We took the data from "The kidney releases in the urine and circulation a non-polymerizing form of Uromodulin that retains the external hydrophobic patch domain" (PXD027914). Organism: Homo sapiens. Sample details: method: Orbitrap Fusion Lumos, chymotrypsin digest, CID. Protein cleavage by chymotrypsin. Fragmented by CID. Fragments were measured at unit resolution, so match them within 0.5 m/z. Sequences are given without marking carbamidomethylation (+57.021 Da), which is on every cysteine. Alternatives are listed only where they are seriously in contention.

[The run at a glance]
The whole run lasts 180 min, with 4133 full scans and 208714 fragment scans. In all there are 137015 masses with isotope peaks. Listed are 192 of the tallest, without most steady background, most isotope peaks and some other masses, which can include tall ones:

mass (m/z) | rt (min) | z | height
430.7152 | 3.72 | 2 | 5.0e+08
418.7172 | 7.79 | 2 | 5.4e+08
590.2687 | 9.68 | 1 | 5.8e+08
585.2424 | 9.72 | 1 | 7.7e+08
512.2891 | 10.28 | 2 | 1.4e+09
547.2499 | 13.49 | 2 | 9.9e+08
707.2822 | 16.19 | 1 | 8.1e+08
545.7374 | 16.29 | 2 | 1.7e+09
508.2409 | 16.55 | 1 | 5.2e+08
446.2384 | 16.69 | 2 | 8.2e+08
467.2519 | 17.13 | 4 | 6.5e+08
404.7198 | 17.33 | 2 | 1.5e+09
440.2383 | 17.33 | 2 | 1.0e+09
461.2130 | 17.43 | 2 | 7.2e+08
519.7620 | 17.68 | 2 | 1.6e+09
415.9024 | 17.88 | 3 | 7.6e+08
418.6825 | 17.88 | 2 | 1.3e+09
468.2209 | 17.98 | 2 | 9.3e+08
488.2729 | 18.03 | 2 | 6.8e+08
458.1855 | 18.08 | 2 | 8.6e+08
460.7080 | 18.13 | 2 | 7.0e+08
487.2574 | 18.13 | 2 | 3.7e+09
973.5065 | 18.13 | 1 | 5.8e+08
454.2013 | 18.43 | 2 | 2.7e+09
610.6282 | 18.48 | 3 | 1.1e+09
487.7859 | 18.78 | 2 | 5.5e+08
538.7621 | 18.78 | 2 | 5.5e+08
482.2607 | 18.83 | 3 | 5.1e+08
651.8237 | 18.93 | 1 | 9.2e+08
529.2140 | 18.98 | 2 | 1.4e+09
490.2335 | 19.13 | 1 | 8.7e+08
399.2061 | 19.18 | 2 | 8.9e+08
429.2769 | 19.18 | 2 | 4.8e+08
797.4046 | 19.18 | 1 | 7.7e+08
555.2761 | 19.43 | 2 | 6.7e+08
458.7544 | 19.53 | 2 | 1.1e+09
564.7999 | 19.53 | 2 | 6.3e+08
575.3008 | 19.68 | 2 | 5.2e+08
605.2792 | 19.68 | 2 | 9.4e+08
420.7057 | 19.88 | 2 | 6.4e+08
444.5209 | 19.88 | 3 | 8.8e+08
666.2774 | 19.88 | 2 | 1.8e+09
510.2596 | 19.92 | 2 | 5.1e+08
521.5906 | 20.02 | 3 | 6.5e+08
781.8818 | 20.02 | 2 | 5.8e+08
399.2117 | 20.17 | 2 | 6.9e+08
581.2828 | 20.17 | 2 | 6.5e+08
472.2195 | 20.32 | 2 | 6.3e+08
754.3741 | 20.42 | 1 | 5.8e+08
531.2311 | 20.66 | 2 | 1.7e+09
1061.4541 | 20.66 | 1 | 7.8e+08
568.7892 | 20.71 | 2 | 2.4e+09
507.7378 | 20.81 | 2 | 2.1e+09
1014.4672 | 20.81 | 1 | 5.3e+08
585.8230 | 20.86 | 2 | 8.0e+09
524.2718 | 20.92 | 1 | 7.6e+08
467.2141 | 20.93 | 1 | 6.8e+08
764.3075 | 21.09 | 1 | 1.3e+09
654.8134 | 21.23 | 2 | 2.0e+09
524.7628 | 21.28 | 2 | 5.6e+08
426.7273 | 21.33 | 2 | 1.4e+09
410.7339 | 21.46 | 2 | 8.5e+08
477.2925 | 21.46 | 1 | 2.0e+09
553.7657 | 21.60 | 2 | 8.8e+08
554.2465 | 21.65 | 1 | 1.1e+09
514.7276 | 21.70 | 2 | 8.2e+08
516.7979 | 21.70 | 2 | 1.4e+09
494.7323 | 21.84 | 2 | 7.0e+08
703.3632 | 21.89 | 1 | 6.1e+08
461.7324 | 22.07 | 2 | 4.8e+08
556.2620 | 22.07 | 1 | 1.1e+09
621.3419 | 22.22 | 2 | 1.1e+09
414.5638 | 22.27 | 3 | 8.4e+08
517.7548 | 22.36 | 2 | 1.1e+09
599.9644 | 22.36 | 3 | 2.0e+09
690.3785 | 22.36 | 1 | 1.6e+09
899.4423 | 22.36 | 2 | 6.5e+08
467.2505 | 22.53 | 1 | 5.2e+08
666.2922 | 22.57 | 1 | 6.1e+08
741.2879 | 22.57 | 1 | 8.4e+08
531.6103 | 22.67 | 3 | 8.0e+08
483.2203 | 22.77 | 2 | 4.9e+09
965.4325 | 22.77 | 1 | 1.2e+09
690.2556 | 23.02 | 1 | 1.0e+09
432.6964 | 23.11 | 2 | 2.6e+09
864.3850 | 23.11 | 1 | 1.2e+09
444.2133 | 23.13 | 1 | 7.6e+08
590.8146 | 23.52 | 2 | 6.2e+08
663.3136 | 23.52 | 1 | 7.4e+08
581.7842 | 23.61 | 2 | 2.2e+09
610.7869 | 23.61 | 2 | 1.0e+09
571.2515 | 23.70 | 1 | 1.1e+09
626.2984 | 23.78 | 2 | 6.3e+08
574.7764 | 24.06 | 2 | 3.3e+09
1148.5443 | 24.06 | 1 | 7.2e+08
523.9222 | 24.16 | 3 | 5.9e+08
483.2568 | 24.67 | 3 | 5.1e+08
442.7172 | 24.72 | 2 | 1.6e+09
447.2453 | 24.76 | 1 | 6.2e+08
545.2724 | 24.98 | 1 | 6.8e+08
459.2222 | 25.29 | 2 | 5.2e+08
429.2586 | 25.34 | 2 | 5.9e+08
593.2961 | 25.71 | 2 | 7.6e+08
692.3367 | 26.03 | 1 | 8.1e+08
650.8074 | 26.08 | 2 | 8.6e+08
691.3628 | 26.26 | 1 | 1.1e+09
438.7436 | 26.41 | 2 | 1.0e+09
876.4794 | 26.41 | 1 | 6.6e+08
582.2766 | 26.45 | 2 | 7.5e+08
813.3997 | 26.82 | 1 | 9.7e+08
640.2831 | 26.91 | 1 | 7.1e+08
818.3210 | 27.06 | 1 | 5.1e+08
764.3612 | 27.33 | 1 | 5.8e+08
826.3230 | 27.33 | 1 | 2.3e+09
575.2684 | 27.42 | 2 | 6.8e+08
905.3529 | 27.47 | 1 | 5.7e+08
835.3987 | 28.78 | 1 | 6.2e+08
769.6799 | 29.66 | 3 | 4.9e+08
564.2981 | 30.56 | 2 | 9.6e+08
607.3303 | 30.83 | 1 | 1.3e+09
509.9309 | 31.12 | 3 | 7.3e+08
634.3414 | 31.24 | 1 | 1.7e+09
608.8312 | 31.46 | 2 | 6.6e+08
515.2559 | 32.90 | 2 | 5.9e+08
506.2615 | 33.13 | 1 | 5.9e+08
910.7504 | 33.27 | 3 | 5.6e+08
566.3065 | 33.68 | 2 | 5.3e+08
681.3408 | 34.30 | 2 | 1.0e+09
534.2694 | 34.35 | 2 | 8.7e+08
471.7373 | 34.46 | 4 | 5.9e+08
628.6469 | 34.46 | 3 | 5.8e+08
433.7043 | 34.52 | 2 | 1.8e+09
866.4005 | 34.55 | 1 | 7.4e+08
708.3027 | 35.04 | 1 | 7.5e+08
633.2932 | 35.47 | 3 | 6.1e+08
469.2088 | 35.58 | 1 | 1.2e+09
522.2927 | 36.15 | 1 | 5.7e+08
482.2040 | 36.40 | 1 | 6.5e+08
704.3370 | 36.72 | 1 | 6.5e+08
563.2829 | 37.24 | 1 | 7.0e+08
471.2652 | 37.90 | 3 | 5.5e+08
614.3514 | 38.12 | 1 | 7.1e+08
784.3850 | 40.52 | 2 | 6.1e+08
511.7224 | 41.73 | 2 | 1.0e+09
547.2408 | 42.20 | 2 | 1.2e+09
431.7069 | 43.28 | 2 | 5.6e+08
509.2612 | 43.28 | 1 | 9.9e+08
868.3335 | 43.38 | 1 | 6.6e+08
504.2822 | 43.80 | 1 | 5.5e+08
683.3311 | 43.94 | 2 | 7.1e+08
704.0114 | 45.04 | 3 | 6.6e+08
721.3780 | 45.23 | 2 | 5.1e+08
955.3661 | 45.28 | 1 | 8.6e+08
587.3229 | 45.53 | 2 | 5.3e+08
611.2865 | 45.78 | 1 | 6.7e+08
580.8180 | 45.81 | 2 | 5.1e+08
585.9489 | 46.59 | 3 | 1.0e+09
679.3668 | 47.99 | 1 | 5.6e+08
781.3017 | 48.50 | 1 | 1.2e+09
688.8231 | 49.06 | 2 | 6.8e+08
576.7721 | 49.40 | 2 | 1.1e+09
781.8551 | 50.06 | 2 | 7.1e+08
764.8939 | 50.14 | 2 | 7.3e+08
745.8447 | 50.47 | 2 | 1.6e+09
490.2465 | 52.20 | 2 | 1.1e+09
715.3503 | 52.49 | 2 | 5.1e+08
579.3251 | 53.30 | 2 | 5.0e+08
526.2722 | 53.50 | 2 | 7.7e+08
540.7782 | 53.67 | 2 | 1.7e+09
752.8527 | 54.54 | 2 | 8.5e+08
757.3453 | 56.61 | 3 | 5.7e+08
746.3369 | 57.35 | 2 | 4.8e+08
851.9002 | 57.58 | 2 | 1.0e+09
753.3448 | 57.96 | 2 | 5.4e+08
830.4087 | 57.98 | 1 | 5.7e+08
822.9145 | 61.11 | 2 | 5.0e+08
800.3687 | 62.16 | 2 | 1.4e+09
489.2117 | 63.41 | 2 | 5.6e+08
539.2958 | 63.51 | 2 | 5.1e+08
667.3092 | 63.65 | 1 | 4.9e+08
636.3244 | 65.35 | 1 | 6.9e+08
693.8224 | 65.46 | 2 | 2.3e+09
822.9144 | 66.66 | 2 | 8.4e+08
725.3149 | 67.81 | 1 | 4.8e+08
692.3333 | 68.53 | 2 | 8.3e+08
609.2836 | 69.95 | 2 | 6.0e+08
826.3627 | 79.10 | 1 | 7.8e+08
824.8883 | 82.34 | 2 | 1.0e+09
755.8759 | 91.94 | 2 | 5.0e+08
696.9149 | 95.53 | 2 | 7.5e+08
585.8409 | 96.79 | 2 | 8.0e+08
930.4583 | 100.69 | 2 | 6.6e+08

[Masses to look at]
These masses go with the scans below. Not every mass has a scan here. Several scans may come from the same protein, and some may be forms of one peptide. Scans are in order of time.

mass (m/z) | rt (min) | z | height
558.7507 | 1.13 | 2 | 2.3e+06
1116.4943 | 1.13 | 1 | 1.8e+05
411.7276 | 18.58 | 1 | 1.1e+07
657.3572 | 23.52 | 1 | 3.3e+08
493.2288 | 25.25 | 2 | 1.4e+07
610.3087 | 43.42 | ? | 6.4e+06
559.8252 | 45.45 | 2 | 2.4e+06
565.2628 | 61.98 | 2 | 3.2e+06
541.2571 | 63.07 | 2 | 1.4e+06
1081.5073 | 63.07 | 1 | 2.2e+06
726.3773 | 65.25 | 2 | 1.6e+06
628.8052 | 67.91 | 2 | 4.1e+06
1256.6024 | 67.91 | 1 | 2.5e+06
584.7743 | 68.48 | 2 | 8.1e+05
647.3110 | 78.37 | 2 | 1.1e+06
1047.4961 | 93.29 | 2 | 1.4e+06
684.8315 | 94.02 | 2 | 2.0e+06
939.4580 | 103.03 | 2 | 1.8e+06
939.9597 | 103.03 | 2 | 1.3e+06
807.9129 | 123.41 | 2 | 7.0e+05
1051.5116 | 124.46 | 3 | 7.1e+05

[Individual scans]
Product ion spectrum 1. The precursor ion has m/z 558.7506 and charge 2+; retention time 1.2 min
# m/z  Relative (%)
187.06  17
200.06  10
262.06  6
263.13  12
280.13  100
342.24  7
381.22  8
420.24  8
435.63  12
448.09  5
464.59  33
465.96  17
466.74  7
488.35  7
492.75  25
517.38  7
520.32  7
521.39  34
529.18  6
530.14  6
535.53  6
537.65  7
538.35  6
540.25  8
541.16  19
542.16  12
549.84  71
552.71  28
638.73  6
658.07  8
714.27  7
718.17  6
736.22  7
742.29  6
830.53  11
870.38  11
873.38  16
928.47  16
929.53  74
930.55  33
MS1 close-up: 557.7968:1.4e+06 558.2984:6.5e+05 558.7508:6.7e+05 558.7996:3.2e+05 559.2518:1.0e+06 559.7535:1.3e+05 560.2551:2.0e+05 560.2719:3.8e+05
Ions assigned: 736.22 y11, 873.38 y12 +H, 381.22 b3 +SRH, 870.38 b10, 435.63 b10++, 464.59 b11++ +G, 492.75 b12++ +G, 521.39 b13++ +G, 420.24 b4-H2O, 549.84 precursor-H2O++
ID: SRHGGGGGGFGGGG - 99%
Protein: Keratin, type II cytoskeletal 2 epidermal (KRT2, P35908) (or a close relative), a common contaminant

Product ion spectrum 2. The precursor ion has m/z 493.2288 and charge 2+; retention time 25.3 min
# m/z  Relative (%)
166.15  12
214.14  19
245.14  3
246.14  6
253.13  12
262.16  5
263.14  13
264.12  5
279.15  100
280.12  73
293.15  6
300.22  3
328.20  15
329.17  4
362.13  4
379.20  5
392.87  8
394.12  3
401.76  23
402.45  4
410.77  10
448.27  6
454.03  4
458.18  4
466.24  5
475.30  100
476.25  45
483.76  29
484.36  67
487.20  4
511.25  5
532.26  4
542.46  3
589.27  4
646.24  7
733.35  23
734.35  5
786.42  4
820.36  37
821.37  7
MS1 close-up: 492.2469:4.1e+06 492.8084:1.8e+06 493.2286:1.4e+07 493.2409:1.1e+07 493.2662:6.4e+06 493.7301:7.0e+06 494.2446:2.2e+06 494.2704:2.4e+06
Ions assigned: 166.15 y1 +F, 511.25 y6, 214.14 b2 +RG, 328.20 b4 +GG, 475.30 b5 +F, 532.26 b6 +G, 589.27 b7 +G, 646.24 b8 +G, 733.35 b9 +S, 820.36 b10 +S, 410.77 b10++, 379.20 y4-H2O, 458.18 b5-NH3, 401.76 b10-H2O++, 300.22 a4, 253.13 y2 or b3-H2O, 484.36 precursor-H2O++, 734.35 b9 M+1, 821.37 b10 M+1
ID: RGGGFGGGSSF - 99%
Protein: Keratin, type II cytoskeletal 2 epidermal (KRT2, P35908) (or a close relative), a common contaminant

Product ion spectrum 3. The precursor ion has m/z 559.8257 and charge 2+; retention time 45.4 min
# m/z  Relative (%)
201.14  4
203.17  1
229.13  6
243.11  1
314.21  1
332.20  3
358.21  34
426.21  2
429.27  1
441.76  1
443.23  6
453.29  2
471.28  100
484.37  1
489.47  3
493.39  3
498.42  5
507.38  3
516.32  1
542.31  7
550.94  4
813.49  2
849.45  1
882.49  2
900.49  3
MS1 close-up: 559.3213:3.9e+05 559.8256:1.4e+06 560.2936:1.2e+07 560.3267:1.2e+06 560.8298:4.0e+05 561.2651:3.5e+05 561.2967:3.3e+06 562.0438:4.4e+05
Ions assigned: 813.49 b9, 900.49 b10 +S, 507.38 b11++ +I, 201.14 y2-H2O, 882.49 b10-H2O, 550.94 precursor-H2O++
ID: VGLGGTKSISIS - 90%
Protein: Keratin, type II cytoskeletal 2 epidermal (KRT2, P35908) (or a close relative), a common contaminant

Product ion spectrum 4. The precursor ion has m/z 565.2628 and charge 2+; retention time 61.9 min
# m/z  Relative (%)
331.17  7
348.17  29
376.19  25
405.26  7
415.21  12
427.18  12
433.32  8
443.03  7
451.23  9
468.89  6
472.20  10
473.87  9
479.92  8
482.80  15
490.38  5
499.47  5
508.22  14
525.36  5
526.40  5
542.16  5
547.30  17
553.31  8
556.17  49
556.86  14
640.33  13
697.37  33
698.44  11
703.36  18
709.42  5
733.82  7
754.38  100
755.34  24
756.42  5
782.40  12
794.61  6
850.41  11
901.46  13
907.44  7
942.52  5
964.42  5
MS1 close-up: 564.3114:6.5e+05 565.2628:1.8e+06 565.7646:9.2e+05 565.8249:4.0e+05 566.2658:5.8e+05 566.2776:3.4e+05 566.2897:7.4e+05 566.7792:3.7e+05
Ions assigned: 427.18 y4, 640.33 y6 +GR, 697.37 y7 +G, 754.38 y8 +G, 901.46 y9 +F, 451.23 y9++, 479.92 y10++ +G, 508.22 y11++ +G, 376.19 b5, 433.32 b6 +G, 490.38 b7 +G, 547.30 b8 +G, 703.36 b9 +R, 850.41 b10 +F, 907.44 b11 +G, 964.42 b12 +G, 482.80 b12++, 415.21 b6-H2O, 472.20 b7-H2O, 348.17 a5, 405.26 a6, 556.17 precursor-H2O++, 698.44 y7 M+1, 755.34 y8 M+1
ID: GGGGFGGGRFGGF - 99%
Protein: Keratin, type II cytoskeletal 2 epidermal (KRT2, P35908) (or a close relative), a common contaminant

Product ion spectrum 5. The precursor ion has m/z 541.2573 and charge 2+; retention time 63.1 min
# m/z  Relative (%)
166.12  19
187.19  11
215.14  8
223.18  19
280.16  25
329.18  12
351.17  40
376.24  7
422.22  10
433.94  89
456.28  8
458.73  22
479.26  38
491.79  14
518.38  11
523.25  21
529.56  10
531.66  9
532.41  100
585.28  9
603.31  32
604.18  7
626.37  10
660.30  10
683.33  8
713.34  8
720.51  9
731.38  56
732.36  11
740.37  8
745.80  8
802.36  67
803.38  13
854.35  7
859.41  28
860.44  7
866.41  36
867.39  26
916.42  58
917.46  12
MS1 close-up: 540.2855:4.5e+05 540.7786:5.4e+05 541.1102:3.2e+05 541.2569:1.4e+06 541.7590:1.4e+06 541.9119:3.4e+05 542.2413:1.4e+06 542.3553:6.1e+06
Ions assigned: 166.12 y1 +F, 223.18 y2 +G, 280.16 y3 +G, 351.17 y4 +A, 422.22 y5 +A, 479.26 y6 +G, 626.37 y7 +F, 683.33 y8 +G, 740.37 y9 +G, 854.35 y11 +GG, 456.28 b7, 603.31 b8 +F, 660.30 b9 +G, 731.38 b10 +A, 802.36 b11 +A, 859.41 b12 +G, 916.42 b13 +G, 585.28 b8-H2O, 713.34 b10-H2O, 532.41 precursor-H2O++, 604.18 b8 M+1, 732.36 b10 M+1, 803.38 b11 M+1, 860.44 b12 M+1, 917.46 b13 M+1
ID: VAGGGGGFGAAGGF - 99%
Protein: Keratin, type II cytoskeletal 2 epidermal (KRT2, P35908) (or a close relative), a common contaminant

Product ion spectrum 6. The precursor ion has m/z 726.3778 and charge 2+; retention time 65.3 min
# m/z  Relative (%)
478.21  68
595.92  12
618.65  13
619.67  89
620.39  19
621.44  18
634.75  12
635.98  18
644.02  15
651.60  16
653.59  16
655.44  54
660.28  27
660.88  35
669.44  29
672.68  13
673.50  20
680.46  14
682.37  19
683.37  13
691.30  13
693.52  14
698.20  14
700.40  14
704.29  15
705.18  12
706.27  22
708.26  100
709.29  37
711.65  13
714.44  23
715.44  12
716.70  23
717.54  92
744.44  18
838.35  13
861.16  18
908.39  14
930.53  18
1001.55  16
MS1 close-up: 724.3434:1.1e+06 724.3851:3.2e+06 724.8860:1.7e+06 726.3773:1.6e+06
Ions assigned: 708.26 y9, 908.39 y11 +SI, 669.44 y15++, 744.44 b8, 930.53 b10 +SV, 1001.55 b11 +A, 717.54 precursor-H2O++, 709.29 y9 M+1
ID: GGTKSISISVAGGGGGF - 99%
Protein: Keratin, type II cytoskeletal 2 epidermal (KRT2, P35908) (or a close relative), a common contaminant

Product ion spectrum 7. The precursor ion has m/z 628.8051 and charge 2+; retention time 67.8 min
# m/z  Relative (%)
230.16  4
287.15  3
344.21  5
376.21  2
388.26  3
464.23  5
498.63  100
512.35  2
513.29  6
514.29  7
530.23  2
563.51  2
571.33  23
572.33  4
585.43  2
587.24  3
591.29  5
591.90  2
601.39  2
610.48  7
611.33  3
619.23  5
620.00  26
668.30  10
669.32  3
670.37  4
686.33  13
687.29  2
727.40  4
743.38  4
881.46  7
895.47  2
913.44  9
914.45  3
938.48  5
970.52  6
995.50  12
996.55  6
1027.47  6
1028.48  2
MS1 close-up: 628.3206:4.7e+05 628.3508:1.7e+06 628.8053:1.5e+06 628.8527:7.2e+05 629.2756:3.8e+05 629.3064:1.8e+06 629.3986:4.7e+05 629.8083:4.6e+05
Ions assigned: 230.16 y3 +PGG, 287.15 y4 +G, 344.21 y5 +G, 514.29 y7 +GL, 571.33 y8 +G, 670.37 y9 +V, 727.40 y10 +G, 881.46 y12 +PG, 938.48 y13 +G, 995.50 y14 +G, 376.21 b5, 530.23 b7 +PG, 587.24 b8 +G, 686.33 b9 +V, 743.38 b10 +G, 913.44 b12 +GL, 970.52 b13 +G, 1027.47 b14 +G, 512.35 b7-H2O, 668.30 b9-H2O, 895.47 b12-H2O, 620.00 precursor-H2O++, 572.33 y8 M+1, 669.32 b9-H2O M+1, 687.29 b9 M+1, 914.45 b12 M+1, 996.55 y14 M+1, 1028.48 b14 M+1
ID: GGFGGPGGVGGLGGPGG - 99%
Protein: Keratin, type II cytoskeletal 2 epidermal (KRT2, P35908) (or a close relative), a common contaminant

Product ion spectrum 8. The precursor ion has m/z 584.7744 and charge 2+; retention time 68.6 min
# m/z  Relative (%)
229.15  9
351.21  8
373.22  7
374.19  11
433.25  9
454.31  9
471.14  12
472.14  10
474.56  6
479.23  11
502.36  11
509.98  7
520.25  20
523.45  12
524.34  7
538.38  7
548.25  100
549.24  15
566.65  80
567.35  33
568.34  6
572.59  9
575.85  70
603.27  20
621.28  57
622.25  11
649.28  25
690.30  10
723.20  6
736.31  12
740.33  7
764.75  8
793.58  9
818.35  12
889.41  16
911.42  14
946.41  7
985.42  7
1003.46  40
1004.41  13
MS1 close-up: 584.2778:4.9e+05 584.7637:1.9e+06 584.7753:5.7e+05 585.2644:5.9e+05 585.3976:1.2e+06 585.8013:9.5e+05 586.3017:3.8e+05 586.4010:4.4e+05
Against scan 5, this peptide measures about 87.03 Da heavier. Recurring here: that scan's y4, y6 and y9. Shifted by that mass: that scan's b8 to 690.30 (b9 here), b10 to 818.35 (b11 here), b11 to 889.41 (b12 here), b12 to 946.41 (b13 here), b13 to 1003.46 (b14 here).
Ions assigned: 351.21 y4, 479.23 y6 +GA, 740.33 y9 +GGF, 911.42 y12 +GGG, 690.30 b9, 818.35 b11 +GA, 889.41 b12 +A, 946.41 b13 +G, 1003.46 b14 +G, 985.42 b14-H2O, 575.85 precursor-H2O++, 1004.41 b14 M+1
ID: SVAGGGGGFGAAGGF - 99%
Protein: Keratin, type II cytoskeletal 2 epidermal (KRT2, P35908) (or a close relative), a common contaminant

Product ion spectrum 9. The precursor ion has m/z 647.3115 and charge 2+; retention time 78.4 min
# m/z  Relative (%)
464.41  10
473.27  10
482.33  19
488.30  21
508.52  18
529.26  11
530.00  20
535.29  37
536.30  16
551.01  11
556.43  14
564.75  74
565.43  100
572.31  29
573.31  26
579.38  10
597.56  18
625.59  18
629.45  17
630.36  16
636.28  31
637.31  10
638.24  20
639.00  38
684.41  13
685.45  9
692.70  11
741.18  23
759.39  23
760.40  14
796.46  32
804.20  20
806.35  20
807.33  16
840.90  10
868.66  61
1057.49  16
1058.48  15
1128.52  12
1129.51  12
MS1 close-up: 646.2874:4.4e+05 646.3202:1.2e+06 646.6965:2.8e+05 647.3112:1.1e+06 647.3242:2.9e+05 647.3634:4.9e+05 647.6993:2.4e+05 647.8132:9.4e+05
Ions assigned: 806.35 y7, 488.30 b4, 684.41 b6 +PV, 1057.49 b9 +DEE, 1128.52 b10 +A, 564.75 b10++, 638.24 precursor-H2O++
ID: SMRIPVDEEAF - 99%
Protein: Peptidyl-glycine alpha-amidating monooxygenase (PAM, P19021)

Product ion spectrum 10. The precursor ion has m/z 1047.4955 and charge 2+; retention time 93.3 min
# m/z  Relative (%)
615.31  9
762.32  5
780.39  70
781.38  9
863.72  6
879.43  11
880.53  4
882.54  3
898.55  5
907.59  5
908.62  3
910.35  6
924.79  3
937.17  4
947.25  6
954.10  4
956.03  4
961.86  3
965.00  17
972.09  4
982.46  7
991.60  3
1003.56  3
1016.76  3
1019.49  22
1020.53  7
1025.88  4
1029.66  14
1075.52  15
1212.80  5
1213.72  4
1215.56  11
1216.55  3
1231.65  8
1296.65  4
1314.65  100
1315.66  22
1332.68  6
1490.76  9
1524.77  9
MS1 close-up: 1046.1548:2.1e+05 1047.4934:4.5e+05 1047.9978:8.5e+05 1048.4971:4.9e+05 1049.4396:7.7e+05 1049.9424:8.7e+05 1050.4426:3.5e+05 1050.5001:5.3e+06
Ions assigned: 780.39 y7, 879.43 y8 +V, 1075.52 y10 +PV, 1231.65 y11 +R, 1332.68 y12 +T, 1490.76 y14 +GT, 882.54 y16++ +CL, 1019.49 b9, 1215.56 b11 +PV, 1314.65 b12 +V, 1524.77 b14 +PI, 965.00 b18++, 1296.65 b12-H2O, 781.38 y7 M+1, 880.53 y8 M+1, 1020.53 b9 M+1, 1216.55 b11 M+1
ID: SNECLGTTRPVVPIDSSDF - 99%
Protein: Peptidyl-glycine alpha-amidating monooxygenase (PAM, P19021)

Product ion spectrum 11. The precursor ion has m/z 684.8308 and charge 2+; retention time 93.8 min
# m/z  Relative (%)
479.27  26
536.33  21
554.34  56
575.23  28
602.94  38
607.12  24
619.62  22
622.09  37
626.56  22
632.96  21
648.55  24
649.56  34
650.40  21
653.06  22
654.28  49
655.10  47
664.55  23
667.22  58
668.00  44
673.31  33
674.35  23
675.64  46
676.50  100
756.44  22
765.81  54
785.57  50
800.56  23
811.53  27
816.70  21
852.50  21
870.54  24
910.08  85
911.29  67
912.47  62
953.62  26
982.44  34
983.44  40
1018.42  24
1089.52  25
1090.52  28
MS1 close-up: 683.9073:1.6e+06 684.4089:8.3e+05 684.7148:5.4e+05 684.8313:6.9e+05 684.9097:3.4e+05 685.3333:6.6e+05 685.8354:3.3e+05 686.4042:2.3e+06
Relative to scan 8, this peptide measures about 200.11 Da heavier. Shared peaks include scan 8's y6. Shifted by that mass: scan 8's b11 to 1018.42 (b13 here), b12 to 1089.52 (b14 here).
Ions assigned: 479.27 y6, 982.44 y13, 1018.42 b13, 1089.52 b14 +A, 554.34 b7-H2O, 675.64 precursor-H2O++
ID: SISVAGGGGGFGAAGGF - 60%
Protein: Keratin, type II cytoskeletal 2 epidermal (KRT2, P35908) (or a close relative), a common contaminant, if the peptide is right

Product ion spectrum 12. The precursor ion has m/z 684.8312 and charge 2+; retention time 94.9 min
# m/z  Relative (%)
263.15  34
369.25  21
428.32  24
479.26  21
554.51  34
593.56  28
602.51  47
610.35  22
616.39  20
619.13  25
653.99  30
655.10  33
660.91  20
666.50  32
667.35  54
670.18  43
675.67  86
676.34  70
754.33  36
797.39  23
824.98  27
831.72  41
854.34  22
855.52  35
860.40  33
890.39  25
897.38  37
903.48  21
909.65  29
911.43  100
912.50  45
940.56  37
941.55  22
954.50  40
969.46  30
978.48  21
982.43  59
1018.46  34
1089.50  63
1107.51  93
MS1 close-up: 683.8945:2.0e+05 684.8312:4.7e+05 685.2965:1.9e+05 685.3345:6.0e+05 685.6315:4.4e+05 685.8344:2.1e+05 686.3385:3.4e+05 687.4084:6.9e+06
Against scan 8, this peptide measures about 200.11 Da heavier. The peaks in common include scan 8's y6 and y12. Moved by the same mass: that scan's b9 to 890.39 (b11 here), b11 to 1018.46 (b13 here), b12 to 1089.50 (b14 here).
Ions assigned: 479.26 y6, 797.39 y10, 854.34 y11 +G, 911.43 y12 +G, 982.43 y13 +A, 890.39 b11, 1018.46 b13 +GA, 1089.50 b14 +A, 369.25 b4-H2O, 675.67 precursor-H2O++, 912.50 y12 M+1
ID: SISVAGGGGGFGAAGGF - 90%
Protein: Keratin, type II cytoskeletal 2 epidermal (KRT2, P35908) (or a close relative), a common contaminant

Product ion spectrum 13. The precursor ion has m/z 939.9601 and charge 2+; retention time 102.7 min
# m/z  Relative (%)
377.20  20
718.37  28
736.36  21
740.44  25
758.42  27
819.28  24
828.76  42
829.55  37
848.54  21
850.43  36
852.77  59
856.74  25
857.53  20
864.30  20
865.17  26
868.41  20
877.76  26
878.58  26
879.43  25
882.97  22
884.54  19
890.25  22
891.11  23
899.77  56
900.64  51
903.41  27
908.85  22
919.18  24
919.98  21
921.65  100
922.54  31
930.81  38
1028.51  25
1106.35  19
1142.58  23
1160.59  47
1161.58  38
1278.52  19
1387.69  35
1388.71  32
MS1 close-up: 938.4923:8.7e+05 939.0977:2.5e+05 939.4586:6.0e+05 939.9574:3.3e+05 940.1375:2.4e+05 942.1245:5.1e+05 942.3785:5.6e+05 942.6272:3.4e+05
Ions assigned: 377.20 y4, 1028.51 y13, 1142.58 y15 +GG, 736.36 b8, 850.43 b10 +GG, 1160.59 b14, 1387.69 b17 +GGL, 718.37 y9 or b8-H2O, 930.81 precursor-H2O++, 1161.58 b14 M+1, 1388.71 b17 M+1
ID: GGGRFGGFGGPGGVGGLGGPGGF with an M+1 precursor - 90%
Protein: Keratin, type II cytoskeletal 2 epidermal (KRT2, P35908) (or a close relative), a common contaminant

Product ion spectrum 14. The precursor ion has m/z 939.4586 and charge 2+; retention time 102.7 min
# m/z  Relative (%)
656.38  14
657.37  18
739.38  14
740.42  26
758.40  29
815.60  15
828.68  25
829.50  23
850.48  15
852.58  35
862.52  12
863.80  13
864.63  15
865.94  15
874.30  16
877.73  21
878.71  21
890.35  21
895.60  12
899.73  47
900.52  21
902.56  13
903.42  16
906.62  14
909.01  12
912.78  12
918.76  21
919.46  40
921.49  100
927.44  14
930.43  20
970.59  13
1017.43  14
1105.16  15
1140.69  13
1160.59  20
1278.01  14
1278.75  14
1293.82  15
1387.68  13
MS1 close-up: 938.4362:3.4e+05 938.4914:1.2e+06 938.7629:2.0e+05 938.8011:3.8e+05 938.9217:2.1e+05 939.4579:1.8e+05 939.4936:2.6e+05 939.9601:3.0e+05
Ions assigned: 874.30 y11, 850.48 b10, 1160.59 b14, 1387.68 b17 +GGL
ID: GGGRFGGFGGPGGVGGLGGPGGF - 40%; or GGRFGGFGGPGGVGGLGGPGGFG - 20%
Different peptides fit this precursor.
Protein: Keratin, type II cytoskeletal 2 epidermal (KRT2, P35908) (or a close relative), a common contaminant, if the peptide is right

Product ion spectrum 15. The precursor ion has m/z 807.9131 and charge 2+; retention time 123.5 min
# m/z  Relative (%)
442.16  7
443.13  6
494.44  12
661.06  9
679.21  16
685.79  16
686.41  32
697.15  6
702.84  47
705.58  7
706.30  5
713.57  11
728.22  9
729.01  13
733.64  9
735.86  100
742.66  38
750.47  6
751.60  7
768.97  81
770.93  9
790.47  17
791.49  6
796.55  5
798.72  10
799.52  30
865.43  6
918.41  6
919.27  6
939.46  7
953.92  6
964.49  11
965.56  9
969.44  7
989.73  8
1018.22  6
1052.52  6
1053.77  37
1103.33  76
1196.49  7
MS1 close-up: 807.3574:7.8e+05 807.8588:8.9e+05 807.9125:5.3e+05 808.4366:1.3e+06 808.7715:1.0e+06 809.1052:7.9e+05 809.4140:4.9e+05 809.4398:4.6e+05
Ions assigned: 685.79 b13++, 742.66 b14++ +L, 964.49 y9 or b9, 798.72 precursor-H2O++
ID: YPVGHPVDVSFGDLL - 90%
Protein: Peptidyl-glycine alpha-amidating monooxygenase (PAM, P19021)

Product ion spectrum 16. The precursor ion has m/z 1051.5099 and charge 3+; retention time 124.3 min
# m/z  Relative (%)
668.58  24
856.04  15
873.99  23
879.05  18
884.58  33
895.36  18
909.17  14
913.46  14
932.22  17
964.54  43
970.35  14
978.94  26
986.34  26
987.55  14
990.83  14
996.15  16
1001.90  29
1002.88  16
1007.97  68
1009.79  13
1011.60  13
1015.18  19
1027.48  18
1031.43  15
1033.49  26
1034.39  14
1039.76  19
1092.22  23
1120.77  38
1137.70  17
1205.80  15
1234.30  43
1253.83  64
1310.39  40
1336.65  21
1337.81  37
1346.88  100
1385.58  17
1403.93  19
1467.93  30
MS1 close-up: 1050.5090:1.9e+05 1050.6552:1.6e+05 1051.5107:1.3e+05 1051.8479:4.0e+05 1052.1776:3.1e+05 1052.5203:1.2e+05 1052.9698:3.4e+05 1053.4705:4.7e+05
Relative to scan 7, the neutral mass is about 1895.91 Da heavier. Shared peaks include scan 7's b12, b13 and b14.
Ions assigned: 1336.65 y13, 856.04 y17++, 884.58 y18++ +G, 1015.18 y21++ +GGF, 1092.22 y23++ +GP, 1120.77 y24++ +G, 1205.80 y26++ +GL, 1234.30 y27++ +G, 913.46 b12, 970.35 b13 +G, 1027.48 b14 +G, 1385.58 b18, 909.17 b23++, 1253.83 b30++, 1346.88 b32++ +SV, 1403.93 b33++ +N, 1467.93 b34++ +Q, 895.36 b12-H2O, 1337.81 b32-H2O++, 986.34 y20++ or b25++
ID: GGFGGPGGVGGLGGPGGFGPGGYPGGIHEVSVNQSL - 90%
Protein: Keratin, type II cytoskeletal 2 epidermal (KRT2, P35908) (or a close relative), a common contaminant

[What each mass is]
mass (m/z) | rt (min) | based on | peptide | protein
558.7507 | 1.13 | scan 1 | SRHGGGGGGFGGGG | KRT2 (or a close relative), a contaminant
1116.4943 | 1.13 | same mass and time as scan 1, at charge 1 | SRHGGGGGGFGGGG | KRT2 (or a close relative), a contaminant
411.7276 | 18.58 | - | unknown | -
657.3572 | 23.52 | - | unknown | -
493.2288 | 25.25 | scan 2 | RGGGFGGGSSF | KRT2 (or a close relative), a contaminant
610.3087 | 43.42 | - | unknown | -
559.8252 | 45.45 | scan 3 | VGLGGTKSISIS | KRT2 (or a close relative), a contaminant
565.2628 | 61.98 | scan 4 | GGGGFGGGRFGGF | KRT2 (or a close relative), a contaminant
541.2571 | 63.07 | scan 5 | VAGGGGGFGAAGGF | KRT2 (or a close relative), a contaminant
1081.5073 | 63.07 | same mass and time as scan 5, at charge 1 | VAGGGGGFGAAGGF | KRT2 (or a close relative), a contaminant
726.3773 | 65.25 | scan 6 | GGTKSISISVAGGGGGF | KRT2 (or a close relative), a contaminant
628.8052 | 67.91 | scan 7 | GGFGGPGGVGGLGGPGG | KRT2 (or a close relative), a contaminant
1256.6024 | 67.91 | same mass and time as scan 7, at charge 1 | GGFGGPGGVGGLGGPGG | KRT2 (or a close relative), a contaminant
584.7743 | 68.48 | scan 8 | SVAGGGGGFGAAGGF | KRT2 (or a close relative), a contaminant
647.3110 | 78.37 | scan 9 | SMRIPVDEEAF | PAM
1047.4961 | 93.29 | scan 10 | SNECLGTTRPVVPIDSSDF | PAM
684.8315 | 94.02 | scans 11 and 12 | SISVAGGGGGFGAAGGF | KRT2 (or a close relative), a contaminant
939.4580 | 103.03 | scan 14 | GGGRFGGFGGPGGVGGLGGPGGF (only a guess) | KRT2 (or a close relative), a contaminant, if the peptide is right
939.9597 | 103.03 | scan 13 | GGGRFGGFGGPGGVGGLGGPGGF with an M+1 precursor | KRT2 (or a close relative), a contaminant
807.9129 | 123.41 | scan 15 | YPVGHPVDVSFGDLL | PAM
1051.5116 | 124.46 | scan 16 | GGFGGPGGVGGLGGPGGFGPGGYPGGIHEVSVNQSL | KRT2 (or a close relative), a contaminant

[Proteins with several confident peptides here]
- Scans 1, 2, 3, 4, 5, 6, 7, 8, 12, 13 and 16: 11 peptides of Keratin, type II cytoskeletal 2 epidermal (KRT2, P35908), a common contaminant. These scans cover residues 44-57, 64-89, 92-102 and 114-159 of its 639 residues. Scans 11 and 14 may belong here too.
- Scans 9, 10 and 15: 3 peptides of Peptidyl-glycine alpha-amidating monooxygenase (PAM, P19021). These scans cover residues 39-57, 78-88 and 270-284 of its 973 residues.